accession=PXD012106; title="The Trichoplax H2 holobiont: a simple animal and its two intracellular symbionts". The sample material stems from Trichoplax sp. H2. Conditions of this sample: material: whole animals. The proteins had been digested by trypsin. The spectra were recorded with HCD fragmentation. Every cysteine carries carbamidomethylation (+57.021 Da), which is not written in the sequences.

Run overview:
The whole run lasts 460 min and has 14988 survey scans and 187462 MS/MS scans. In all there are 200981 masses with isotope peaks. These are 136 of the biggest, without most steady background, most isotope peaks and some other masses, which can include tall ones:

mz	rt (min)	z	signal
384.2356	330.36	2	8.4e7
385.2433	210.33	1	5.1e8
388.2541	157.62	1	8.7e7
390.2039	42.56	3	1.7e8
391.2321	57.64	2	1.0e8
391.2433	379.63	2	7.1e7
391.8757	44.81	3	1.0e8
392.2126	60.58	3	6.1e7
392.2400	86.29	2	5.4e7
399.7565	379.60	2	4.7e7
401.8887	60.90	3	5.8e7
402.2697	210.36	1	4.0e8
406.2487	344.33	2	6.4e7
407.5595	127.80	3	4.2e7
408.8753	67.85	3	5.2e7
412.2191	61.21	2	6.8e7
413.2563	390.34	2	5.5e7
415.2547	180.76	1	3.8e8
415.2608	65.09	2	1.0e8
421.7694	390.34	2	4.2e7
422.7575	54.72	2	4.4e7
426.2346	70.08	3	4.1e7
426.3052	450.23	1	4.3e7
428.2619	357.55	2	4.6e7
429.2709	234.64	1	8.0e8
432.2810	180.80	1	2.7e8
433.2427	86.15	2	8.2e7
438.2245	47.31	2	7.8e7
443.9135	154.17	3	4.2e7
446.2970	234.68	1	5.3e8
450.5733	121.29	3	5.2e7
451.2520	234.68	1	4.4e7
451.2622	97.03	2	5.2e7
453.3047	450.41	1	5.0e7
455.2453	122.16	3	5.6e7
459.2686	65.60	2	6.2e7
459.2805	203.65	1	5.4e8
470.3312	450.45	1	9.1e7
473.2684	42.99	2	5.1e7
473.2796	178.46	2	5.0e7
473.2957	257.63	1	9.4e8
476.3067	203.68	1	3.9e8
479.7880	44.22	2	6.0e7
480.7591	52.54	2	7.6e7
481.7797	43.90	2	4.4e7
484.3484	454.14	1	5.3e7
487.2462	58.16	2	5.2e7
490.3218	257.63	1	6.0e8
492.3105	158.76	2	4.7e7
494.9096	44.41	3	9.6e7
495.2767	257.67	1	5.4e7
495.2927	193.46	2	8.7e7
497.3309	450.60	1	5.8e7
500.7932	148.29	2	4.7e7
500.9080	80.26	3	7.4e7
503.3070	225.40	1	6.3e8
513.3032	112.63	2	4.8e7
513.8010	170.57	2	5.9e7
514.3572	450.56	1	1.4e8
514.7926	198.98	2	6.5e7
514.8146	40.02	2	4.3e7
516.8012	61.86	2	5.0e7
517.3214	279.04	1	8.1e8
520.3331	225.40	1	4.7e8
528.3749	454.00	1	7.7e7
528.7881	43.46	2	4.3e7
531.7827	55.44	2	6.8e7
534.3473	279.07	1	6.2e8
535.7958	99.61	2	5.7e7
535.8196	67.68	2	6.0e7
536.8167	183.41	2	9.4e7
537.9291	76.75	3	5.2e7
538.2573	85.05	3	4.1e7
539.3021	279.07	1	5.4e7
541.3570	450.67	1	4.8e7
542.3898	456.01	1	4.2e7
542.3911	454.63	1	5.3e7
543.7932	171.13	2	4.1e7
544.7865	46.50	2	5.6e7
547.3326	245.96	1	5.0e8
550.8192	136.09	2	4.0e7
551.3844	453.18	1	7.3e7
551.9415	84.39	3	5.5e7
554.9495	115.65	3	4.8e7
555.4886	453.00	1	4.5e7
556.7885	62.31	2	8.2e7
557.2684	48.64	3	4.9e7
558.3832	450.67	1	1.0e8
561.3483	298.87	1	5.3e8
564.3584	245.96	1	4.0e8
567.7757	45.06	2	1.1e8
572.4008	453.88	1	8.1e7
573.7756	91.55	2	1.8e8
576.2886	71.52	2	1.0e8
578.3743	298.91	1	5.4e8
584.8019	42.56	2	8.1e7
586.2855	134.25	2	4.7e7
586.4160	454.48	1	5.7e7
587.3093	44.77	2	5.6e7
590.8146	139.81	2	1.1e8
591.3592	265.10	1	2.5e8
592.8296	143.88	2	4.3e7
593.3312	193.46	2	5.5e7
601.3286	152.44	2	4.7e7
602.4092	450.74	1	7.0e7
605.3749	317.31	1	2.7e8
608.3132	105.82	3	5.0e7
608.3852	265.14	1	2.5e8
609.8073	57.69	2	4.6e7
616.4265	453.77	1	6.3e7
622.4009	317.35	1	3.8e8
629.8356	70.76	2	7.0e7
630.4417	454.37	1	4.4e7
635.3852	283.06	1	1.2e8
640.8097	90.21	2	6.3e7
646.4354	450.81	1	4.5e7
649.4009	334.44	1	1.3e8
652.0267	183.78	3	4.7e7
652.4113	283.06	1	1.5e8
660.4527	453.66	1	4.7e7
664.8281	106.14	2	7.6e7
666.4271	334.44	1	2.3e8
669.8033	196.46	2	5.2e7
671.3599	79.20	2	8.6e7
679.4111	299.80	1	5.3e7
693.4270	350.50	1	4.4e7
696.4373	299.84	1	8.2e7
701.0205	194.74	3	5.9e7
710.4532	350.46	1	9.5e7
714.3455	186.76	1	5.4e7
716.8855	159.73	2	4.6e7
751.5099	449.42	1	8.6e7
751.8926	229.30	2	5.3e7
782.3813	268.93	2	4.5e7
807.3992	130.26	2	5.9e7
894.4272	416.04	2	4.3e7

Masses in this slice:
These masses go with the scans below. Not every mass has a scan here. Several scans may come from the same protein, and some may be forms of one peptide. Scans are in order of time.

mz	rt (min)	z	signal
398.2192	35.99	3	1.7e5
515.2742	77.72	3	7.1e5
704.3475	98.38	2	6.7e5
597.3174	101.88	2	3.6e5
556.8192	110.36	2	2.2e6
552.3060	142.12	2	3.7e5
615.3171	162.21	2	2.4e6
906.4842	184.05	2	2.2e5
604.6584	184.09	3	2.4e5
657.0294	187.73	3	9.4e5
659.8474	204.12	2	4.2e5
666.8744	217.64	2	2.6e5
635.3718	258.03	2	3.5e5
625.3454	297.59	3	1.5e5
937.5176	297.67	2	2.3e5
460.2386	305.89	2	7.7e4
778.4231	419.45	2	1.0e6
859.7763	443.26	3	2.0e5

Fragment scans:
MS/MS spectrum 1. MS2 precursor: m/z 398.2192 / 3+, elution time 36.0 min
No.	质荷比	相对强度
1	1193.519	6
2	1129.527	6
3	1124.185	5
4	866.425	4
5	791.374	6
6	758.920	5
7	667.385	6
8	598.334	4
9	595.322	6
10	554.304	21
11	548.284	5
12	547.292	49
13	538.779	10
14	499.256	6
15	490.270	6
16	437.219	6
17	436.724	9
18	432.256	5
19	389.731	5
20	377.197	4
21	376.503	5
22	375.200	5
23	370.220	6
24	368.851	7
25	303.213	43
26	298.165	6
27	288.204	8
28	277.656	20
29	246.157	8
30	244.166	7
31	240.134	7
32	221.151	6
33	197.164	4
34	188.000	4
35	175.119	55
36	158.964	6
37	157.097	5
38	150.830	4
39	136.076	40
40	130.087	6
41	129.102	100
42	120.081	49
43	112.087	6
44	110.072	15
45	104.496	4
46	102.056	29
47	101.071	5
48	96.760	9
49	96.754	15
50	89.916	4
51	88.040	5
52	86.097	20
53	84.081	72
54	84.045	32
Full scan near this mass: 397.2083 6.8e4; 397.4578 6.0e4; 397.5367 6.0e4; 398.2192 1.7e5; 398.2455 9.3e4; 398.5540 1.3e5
Ions assigned:
mz,ion
84.045,immonium E-H2O
84.081,immonium K-NH3
102.056,immonium E
112.087,immonium R-NH3
136.076,immonium Y
175.119,y1
298.165,y4++
303.213,y2
370.220,b3
432.256,y3
490.270,y7++
538.779,y8-NH3++
547.292,y8++
548.284,int RVEY
595.322,y4
598.334,b5
Likeliest peptide: VNRVEYEKR
Match probability: 99%
Other possibilities: none close

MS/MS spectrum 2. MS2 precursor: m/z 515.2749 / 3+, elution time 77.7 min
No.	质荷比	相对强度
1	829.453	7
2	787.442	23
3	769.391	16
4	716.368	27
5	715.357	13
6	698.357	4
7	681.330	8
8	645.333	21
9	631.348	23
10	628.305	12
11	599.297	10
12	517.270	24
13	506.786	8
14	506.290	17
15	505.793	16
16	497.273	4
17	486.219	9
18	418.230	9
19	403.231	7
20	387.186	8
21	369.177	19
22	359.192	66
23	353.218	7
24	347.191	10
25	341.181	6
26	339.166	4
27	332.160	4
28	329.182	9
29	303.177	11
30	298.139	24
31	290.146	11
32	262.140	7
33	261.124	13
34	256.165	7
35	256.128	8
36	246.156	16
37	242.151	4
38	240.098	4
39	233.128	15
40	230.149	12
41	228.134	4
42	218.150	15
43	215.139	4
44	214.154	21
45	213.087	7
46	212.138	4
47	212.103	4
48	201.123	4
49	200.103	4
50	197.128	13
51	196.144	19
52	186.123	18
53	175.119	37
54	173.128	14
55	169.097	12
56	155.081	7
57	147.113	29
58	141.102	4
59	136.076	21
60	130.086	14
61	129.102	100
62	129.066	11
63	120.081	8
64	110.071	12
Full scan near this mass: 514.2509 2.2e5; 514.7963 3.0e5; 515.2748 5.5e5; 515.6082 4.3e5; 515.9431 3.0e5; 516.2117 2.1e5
Ions assigned:
mz,ion
175.119,y1
212.138,b2-H2O
230.149,b2
290.146,y2
403.231,y3
517.270,y4
628.305,y5-NH3
645.333,y5
698.357,y6-H2O
715.357,b7
716.368,y6
829.453,y7
Likeliest peptide: TKPGTTELAQNLDR
Match probability: 99%
Other possibilities: none close

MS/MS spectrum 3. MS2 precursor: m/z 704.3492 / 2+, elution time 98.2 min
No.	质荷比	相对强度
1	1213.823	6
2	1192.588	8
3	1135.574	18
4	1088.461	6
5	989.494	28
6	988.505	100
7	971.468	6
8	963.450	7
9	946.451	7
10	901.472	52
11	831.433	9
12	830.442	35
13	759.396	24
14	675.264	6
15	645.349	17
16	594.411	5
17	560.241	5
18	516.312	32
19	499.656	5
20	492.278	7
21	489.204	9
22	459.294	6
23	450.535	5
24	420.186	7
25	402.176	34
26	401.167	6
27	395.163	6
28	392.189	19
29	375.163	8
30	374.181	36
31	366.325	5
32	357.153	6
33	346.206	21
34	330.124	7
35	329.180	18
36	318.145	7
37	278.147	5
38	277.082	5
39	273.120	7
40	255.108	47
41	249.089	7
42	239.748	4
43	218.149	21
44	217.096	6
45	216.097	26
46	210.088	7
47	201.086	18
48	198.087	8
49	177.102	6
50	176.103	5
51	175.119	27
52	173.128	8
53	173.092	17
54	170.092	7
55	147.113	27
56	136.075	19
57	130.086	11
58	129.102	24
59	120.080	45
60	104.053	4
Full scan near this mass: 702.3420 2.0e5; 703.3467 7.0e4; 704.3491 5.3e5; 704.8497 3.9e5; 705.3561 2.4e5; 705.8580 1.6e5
Ions assigned:
mz,ion
120.080,immonium F
129.102,y1-H2O
130.086,y1-NH3
147.113,y1
198.087,b3-H2O
216.097,b3
218.149,y2
255.108,b4-H2O
273.120,b4
329.180,y3-NH3
346.206,y3
392.189,a5
402.176,b5-H2O
420.186,b5
459.294,y4
489.204,b6-H2O
516.312,y5
560.241,b7-H2O
645.349,y6
759.396,y7
830.442,y8
901.472,y9
971.468,y10-NH3
988.505,y10
1135.574,y11
1192.588,y12
Likeliest peptide: GGTGFSAANEGLQAK
Match probability: 99%
Other possibilities: none close

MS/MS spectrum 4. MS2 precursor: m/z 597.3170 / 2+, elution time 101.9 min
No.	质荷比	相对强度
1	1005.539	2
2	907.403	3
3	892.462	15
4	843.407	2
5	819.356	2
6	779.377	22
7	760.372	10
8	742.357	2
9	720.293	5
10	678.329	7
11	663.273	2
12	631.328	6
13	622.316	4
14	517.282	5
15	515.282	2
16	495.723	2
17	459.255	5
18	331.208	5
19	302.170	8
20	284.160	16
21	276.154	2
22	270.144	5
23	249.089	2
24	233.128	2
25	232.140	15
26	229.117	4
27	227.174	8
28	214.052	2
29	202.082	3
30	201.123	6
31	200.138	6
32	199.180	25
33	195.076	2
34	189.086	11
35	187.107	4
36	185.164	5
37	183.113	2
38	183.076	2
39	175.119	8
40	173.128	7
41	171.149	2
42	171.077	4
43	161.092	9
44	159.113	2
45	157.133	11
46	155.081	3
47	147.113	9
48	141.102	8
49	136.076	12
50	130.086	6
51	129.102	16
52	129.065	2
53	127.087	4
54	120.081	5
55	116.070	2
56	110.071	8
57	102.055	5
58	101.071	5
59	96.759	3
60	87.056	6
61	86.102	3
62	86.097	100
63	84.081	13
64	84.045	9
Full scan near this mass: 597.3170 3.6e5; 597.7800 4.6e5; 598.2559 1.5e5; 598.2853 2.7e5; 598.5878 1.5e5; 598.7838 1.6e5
Ions assigned:
mz,ion
84.045,immonium E-H2O
84.081,immonium K-NH3
86.097,immonium L/I
102.055,immonium E
129.102,y1-H2O
130.086,y1-NH3
147.113,y1
161.092,a2
171.077,b2-H2O
173.128,int SI-CO
183.113,int SI-H2O
189.086,b2
199.180,int II-CO
201.123,int SI
227.174,int II
229.117,int VE
276.154,y2
284.160,b3-H2O
302.170,b3
678.329,y6
779.377,y7
892.462,y8
1005.539,y9
Likeliest peptide: TSIITSTDVEK
Match probability: 99%
Other possibilities: none close
Another precursor seems to contribute: VSTM[Oxidation]ENWVGR (2+), giving y1 175.119, b2 187.107, y2 232.140, y3 331.208, y5 631.328, y6 760.372, y7 907.403

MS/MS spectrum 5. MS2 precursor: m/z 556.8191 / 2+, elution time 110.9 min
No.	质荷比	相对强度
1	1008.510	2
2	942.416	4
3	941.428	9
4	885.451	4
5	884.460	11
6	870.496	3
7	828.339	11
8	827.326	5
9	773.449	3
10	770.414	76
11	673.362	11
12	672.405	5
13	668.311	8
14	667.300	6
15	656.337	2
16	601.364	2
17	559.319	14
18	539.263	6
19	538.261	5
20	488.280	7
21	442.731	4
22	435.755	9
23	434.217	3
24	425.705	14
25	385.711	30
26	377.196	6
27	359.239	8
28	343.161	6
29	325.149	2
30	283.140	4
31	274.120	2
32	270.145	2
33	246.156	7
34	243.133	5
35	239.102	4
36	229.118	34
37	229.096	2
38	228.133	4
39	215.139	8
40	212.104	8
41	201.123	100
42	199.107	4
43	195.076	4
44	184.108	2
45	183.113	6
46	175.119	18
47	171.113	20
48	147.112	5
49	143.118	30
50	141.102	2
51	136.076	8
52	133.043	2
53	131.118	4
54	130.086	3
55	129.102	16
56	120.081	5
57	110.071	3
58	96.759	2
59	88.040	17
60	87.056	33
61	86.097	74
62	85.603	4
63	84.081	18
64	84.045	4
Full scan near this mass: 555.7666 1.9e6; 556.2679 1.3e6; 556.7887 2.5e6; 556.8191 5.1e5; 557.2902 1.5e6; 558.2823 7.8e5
Ions assigned:
mz,ion
84.045,immonium E-H2O
84.081,immonium K-NH3
86.097,immonium L/I
87.056,immonium N
129.102,y1-H2O
130.086,y1-NH3
147.112,y1
201.123,y2-NH3
215.139,a2
243.133,b2
270.145,int PTA
435.755,y9++
601.364,y6
672.405,y7
773.449,y8
870.496,y9
Likeliest peptide: IEPTAVANVAK
Match probability: 99%
Other possibilities: none close
Another precursor seems to contribute: DLNPNAEIAR (2+), giving y1 175.119, b2 229.118, y2 246.156, b3 343.161, y3 359.239, y4 488.280, y5 559.319, y6 673.362, y7 770.414, y8 884.460

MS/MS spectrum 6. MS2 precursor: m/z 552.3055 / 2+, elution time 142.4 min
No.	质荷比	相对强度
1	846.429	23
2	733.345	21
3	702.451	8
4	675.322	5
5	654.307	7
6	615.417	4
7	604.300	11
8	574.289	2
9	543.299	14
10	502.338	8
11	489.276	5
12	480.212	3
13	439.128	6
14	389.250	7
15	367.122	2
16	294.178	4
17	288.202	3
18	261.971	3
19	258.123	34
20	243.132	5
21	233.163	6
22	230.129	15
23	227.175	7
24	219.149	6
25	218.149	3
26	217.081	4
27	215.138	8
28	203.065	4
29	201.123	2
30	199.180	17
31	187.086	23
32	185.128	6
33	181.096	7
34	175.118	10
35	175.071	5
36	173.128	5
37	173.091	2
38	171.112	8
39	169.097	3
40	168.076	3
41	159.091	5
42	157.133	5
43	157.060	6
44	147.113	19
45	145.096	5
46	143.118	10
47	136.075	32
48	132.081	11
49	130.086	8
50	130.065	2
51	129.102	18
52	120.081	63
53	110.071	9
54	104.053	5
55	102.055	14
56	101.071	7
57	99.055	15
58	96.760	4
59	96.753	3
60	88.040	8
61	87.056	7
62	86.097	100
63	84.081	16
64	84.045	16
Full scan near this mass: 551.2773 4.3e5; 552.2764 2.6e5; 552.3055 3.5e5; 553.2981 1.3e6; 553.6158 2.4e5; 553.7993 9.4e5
Ions assigned:
mz,ion
84.045,immonium E-H2O
86.097,immonium L/I
101.071,a1
102.055,immonium E
168.076,b2-H2O
175.118,y1
288.202,y2
389.250,y3
502.338,y4
543.299,prec-H2O++
615.417,y5
702.451,y6
Likeliest peptide: QGSESILTLR
Match probability: 99%
Other possibilities: none close

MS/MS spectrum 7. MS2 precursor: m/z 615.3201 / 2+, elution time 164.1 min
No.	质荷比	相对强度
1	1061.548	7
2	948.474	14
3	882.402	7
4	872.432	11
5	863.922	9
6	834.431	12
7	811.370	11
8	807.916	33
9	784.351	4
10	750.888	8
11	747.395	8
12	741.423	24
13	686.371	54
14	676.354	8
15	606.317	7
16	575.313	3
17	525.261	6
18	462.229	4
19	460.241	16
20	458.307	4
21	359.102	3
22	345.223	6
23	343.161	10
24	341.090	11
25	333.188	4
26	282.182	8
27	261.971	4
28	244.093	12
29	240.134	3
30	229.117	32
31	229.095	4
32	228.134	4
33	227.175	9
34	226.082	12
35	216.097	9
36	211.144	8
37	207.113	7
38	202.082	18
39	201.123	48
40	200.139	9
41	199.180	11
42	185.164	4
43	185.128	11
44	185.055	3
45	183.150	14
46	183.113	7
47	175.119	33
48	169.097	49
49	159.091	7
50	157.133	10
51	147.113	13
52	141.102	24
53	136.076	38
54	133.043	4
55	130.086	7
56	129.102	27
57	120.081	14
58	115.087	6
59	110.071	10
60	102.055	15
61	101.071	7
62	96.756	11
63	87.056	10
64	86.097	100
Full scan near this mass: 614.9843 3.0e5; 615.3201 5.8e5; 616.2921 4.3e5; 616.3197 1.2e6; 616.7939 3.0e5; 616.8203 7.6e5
Ions assigned:
mz,ion
86.097,immonium L/I
101.071,a1
133.043,immonium C(cam)
175.119,y1
216.097,b2
282.182,int IPA
345.223,y3
359.102,b3-NH3
458.307,y4
606.317,prec-H2O++
741.423,y7
Likeliest peptide: QSCIPADIGLR
Match probability: 50%
Other possibilities: none close

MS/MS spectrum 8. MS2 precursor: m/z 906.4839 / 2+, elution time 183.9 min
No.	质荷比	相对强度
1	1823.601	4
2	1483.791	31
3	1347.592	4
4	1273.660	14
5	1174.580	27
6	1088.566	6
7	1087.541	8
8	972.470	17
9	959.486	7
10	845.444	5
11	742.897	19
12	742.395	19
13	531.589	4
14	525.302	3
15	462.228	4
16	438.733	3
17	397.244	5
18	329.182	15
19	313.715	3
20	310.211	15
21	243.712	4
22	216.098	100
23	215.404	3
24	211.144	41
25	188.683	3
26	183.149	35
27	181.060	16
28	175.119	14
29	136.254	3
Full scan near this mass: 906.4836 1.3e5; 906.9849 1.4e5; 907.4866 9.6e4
Ions assigned:
mz,ion
175.119,y1
183.149,int IP-CO
211.144,int IP
216.098,b2
310.211,int PIV
329.182,b3
397.244,int PIVS
525.302,int PIVSGA
742.395,y14++
742.897,y14++ iso1
845.444,y7
959.486,y8
1087.541,y10
1174.580,y11
1273.660,y12
1483.791,y14
Likeliest peptide: SQIPIVSGANSNVQIER
Match probability: 99%
Other possibilities: none close

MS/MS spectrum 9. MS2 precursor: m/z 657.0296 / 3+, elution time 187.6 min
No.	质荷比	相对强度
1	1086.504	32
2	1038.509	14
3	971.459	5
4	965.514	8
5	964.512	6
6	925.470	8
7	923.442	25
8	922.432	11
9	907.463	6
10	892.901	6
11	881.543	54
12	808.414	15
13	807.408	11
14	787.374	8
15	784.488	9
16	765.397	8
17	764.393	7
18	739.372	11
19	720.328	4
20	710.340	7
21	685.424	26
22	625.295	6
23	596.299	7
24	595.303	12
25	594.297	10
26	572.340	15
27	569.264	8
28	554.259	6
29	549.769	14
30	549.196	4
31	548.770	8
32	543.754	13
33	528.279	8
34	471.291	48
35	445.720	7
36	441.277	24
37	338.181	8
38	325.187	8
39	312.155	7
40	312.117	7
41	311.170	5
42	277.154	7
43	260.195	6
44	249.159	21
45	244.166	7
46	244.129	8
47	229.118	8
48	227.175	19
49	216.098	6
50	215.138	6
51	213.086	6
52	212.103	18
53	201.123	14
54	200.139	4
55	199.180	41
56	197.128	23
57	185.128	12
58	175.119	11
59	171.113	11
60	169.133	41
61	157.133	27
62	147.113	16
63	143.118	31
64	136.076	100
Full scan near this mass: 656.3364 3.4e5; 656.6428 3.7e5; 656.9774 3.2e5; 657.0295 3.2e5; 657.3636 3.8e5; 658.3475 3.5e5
Ions assigned:
mz,ion
136.076,immonium Y
143.118,a2
147.113,y1
171.113,b2
260.195,y2
311.170,int PNV
325.187,int PNL
441.277,y8++
471.291,y4
528.279,b5
572.340,y5
685.424,y6
739.372,b7
784.488,y7
881.543,y8
907.463,b9-H2O
925.470,b9
Likeliest peptide: GIDKNPNVSYPVLTPNLK
Match probability: 99%
Other possibilities: none close

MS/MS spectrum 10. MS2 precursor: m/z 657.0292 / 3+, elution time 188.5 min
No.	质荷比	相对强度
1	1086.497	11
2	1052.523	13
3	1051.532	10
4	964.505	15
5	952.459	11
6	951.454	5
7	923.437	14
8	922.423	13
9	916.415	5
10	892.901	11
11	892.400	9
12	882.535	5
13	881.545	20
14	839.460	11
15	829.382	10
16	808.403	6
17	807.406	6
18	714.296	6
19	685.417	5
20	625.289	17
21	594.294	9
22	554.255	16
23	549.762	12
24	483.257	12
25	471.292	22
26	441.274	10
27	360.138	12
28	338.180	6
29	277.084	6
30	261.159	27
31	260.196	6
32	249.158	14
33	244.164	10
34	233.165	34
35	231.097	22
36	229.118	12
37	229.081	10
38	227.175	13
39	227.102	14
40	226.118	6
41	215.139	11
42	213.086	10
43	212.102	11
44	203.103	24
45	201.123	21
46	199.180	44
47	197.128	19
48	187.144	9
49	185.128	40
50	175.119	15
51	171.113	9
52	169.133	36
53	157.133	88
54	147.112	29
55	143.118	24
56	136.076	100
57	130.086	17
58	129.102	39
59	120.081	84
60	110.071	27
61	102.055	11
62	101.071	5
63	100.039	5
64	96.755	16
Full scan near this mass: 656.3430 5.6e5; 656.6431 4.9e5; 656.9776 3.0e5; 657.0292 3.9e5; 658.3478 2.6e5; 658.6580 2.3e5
Same precursor as scan 9. Recurring here: that scan's b2, y1, y2, y4, y6, y8 and y8++.
Ions assigned:
mz,ion
129.102,y1-H2O
130.086,y1-NH3
136.076,immonium Y
143.118,a2
147.112,y1
171.113,b2
260.196,y2
441.274,y8++
471.292,y4
685.417,y6
881.545,y8
Likeliest peptide: GIDKNPNVSYPVLTPNLK
Match probability: 90%
Other possibilities: none close

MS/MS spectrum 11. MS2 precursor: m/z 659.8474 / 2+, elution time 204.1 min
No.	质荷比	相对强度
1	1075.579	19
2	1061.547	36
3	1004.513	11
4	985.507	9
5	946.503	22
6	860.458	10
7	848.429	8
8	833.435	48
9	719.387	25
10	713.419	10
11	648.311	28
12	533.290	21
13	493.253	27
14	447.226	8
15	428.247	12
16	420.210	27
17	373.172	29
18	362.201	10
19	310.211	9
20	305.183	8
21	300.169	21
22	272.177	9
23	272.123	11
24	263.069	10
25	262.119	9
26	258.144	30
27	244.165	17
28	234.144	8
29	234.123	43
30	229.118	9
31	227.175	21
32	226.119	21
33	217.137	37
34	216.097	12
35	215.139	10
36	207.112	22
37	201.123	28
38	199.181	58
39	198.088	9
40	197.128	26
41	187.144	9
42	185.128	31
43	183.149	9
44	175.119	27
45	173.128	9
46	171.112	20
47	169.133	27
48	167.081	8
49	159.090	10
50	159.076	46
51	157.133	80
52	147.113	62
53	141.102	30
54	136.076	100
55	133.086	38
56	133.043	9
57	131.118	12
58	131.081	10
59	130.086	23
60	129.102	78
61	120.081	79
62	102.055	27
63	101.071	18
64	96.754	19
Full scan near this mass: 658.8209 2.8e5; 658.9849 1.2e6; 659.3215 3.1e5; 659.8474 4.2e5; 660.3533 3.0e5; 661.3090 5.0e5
Ions assigned:
mz,ion
129.102,y1-H2O
130.086,y1-NH3
131.081,a2
147.113,y1
159.076,b2
201.123,y2-NH3
258.144,b3
272.123,int GVD
305.183,y3
373.172,b4
420.210,y4
533.290,y5
719.387,y7
833.435,y8
946.503,y9
1061.547,y10
Likeliest peptide: TGVDLNSVIDSAK
Match probability: 99%
Other possibilities: none close

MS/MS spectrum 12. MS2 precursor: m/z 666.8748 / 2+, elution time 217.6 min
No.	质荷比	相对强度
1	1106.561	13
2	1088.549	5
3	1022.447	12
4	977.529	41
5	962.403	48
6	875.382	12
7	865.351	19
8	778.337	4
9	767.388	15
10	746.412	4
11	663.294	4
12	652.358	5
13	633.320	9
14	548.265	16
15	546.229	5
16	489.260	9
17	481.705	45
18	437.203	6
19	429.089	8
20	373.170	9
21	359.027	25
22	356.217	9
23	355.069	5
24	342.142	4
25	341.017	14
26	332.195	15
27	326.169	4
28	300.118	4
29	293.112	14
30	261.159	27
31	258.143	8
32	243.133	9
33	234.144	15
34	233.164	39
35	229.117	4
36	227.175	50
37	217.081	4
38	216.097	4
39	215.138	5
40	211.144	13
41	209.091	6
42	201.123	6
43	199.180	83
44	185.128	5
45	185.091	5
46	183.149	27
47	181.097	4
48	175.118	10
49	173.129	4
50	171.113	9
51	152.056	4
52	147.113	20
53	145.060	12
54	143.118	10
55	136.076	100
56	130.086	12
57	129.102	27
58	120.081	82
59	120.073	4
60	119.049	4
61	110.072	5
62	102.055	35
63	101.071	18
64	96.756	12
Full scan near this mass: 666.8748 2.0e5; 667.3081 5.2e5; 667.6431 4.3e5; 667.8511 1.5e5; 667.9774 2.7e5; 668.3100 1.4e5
Ions assigned:
mz,ion
101.071,immonium Q
102.055,immonium E
129.102,y1-H2O
130.086,y1-NH3
136.076,immonium Y
147.113,y1
199.180,a2
227.175,b2
258.143,y2-NH3
326.169,int PID
356.217,b3
489.260,y8++
652.358,y5
767.388,y6
977.529,y8
1088.549,y9-H2O
1106.561,y9
Likeliest peptide: LLEPIDYTLQK
Match probability: 99%
Other possibilities: none close
Another precursor seems to contribute: FIAVSDIYEPSDDGQESK (3+), giving y2 234.144, b2 261.159, b3 332.195, y5 548.265, b6 633.320, y6 663.294, y8 865.351, y9 962.403

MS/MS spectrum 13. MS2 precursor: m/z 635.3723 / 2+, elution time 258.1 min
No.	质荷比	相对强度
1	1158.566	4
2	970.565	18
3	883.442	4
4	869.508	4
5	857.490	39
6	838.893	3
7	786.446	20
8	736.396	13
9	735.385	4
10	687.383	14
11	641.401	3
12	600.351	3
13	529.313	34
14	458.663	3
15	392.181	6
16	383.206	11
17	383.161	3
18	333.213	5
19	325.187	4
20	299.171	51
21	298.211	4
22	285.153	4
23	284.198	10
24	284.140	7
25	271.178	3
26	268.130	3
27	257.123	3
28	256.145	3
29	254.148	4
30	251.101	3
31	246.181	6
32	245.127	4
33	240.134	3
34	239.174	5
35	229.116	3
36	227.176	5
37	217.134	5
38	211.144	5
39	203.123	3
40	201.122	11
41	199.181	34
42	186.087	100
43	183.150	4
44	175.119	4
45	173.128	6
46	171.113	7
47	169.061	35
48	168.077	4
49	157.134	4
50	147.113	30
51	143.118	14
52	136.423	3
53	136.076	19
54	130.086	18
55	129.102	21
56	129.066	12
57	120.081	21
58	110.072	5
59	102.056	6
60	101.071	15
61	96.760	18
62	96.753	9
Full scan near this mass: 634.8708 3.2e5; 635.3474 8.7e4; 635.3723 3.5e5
Ions assigned: none
Likeliest peptide: no reliable match
Seems to contain ions of: GQLIAVSAPWVK (2+), giving y1 147.113, b2 186.087, y2 246.181, b3 299.171, y4 529.313, y5 600.351, y6 687.383, y7 786.446, y8 857.490

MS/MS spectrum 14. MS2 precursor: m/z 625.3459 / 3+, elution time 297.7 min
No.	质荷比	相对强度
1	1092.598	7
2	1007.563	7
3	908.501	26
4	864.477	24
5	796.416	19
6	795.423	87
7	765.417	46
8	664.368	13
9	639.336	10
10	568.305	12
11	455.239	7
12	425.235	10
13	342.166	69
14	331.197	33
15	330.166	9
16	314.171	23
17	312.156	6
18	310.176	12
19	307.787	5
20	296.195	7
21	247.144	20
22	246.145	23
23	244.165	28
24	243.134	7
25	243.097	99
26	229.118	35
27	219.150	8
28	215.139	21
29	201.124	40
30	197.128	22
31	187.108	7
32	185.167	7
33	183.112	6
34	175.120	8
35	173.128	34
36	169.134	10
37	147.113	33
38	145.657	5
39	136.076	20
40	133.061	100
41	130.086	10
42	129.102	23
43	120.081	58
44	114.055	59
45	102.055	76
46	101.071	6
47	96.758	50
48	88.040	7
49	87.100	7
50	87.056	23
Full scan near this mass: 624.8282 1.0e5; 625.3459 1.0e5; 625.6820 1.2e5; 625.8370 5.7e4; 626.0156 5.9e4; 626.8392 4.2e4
Ions assigned:
mz,ion
87.056,immonium N
102.055,immonium E
120.081,immonium F
129.102,y1-H2O
130.086,y1-NH3
147.113,y1
173.128,a2
183.112,b2-H2O
201.124,b2
244.165,y2
296.195,int PVV
312.156,int EVT-H2O
314.171,y3-NH3
330.166,int EVT
331.197,y3
568.305,b6-H2O
664.368,y6
765.417,y7
864.477,y8
1092.598,y10
Likeliest peptide: LSNTGLPVVEVTSFVSPK
Match probability: 90%
Other possibilities: none close

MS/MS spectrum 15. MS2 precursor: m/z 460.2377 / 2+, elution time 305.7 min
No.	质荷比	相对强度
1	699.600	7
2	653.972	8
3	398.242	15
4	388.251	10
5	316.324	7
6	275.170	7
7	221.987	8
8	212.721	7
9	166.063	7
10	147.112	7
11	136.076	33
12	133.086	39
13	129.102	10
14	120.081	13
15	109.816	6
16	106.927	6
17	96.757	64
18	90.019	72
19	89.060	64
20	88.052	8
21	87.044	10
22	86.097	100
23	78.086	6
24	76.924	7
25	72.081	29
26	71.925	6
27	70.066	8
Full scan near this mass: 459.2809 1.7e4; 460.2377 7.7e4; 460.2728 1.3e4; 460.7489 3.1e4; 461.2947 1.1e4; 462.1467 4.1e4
Ions assigned: none
Likeliest peptide: no reliable match

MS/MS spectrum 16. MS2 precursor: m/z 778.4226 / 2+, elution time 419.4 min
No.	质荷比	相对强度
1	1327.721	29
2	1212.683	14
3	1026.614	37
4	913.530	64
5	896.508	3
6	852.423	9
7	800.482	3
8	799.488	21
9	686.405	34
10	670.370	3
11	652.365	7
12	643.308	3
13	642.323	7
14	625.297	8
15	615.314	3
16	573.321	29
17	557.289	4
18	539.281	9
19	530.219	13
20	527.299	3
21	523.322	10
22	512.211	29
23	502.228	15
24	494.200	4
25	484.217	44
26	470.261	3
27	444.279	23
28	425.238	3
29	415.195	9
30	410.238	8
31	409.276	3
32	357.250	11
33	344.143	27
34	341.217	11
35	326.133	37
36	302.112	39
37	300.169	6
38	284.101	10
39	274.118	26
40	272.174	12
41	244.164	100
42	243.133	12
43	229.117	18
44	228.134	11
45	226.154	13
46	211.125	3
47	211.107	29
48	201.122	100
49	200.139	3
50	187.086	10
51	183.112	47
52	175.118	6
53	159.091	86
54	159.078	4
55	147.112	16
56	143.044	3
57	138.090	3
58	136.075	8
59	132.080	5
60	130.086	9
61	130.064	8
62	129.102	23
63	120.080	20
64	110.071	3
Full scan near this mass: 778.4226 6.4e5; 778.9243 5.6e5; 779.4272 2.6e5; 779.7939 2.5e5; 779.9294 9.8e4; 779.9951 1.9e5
Ions assigned:
mz,ion
129.102,y1-H2O
130.086,y1-NH3
147.112,y1
159.091,immonium W
200.139,int LN-CO
201.122,a2
211.107,b2-H2O
226.154,y2-H2O
228.134,int LN
229.117,b2
243.133,int IE
244.164,y2
272.174,int WL-CO
274.118,int DW-CO
300.169,int WL
302.112,int DW
326.133,b3-H2O
341.217,int LNL
344.143,b3
357.250,y3
415.195,int DWL
444.279,y4
470.261,int NLIE
502.228,a4
512.211,b4-H2O
527.299,int WLNL
530.219,b4
573.321,y5
615.314,a5
625.297,b5-H2O
643.308,b5
686.405,y6
799.488,y7
852.423,b7-H2O
896.508,y8-NH3
913.530,y8
1026.614,y9
1212.683,y10
1327.721,y11
Likeliest peptide: EVDWLNLIESLPK
Match probability: 99%
Other possibilities: none close

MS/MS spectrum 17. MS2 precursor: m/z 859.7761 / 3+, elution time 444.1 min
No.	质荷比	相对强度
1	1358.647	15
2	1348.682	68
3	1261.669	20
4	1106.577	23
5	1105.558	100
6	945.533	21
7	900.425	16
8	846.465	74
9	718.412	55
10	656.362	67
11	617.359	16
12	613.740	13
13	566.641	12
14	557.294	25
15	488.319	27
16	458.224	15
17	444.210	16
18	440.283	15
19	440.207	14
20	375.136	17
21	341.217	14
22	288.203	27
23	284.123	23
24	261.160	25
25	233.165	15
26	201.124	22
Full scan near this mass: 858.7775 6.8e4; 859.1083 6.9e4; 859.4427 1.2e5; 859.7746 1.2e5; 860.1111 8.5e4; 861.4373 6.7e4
Ions assigned: none
Likeliest peptide: no peptide assigned

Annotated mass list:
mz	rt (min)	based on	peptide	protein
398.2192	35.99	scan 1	VNRVEYEKR	Nudix hydrolase domain-containing protein (B3S4G3)
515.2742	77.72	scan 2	TKPGTTELAQNLDR	Uncharacterized protein (B3RTJ2)
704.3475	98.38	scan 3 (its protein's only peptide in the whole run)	GGTGFSAANEGLQAK	Nitric oxide synthase-interacting protein zinc-finger domain-containing protein (B3RT40) (rests on one peptide)
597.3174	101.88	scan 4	TSIITSTDVEK	Uncharacterized protein (B3RTJ2)
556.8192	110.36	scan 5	IEPTAVANVAK	hydroxymethylglutaryl-CoA lyase (B3SAA4)
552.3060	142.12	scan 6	QGSESILTLR	Uncharacterized protein (B3RTJ2)
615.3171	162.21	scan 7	QSCIPADIGLR (uncertain)	Nudix hydrolase domain-containing protein (B3S4G3), if the peptide is right
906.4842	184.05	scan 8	SQIPIVSGANSNVQIER	Uncharacterized protein (B3RTJ2)
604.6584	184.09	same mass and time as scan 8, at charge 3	SQIPIVSGANSNVQIER	Uncharacterized protein (B3RTJ2)
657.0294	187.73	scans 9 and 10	GIDKNPNVSYPVLTPNLK	hydroxymethylglutaryl-CoA lyase (B3SAA4)
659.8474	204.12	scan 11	TGVDLNSVIDSAK	hydroxymethylglutaryl-CoA lyase (B3SAA4)
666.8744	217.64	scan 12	LLEPIDYTLQK	Uncharacterized protein (B3RTJ2)
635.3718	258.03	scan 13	no label	-
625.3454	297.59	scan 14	LSNTGLPVVEVTSFVSPK	hydroxymethylglutaryl-CoA lyase (B3SAA4)
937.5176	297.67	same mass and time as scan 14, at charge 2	LSNTGLPVVEVTSFVSPK	hydroxymethylglutaryl-CoA lyase (B3SAA4)
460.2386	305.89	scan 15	no label	-
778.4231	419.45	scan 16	EVDWLNLIESLPK	Nudix hydrolase domain-containing protein (B3S4G3)
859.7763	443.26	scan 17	no label	-

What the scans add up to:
- Scans 1 and 16: 2 peptides of Nudix hydrolase domain-containing protein (TRIADDRAFT_59074, B3S4G3, Trichoplax adhaerens). These scans cover residues 59-71 and 542-550 of its 590 residues. Scan 7 may belong here too.
- Scans 2, 4, 6, 8 and 12: 5 peptides of Uncharacterized protein (TRIADDRAFT_55944, B3RTJ2, Trichoplax adhaerens). These scans cover residues 238-264, 456-469, 544-554 and 778-788 of its 963 residues.
- Scans 5, 9, 10, 11 and 14: 4 peptides of hydroxymethylglutaryl-CoA lyase (TRIADDRAFT_61193, B3SAA4, Trichoplax adhaerens). These scans cover residues 35-52, 66-83, 152-162 and 264-276 of its 297 residues.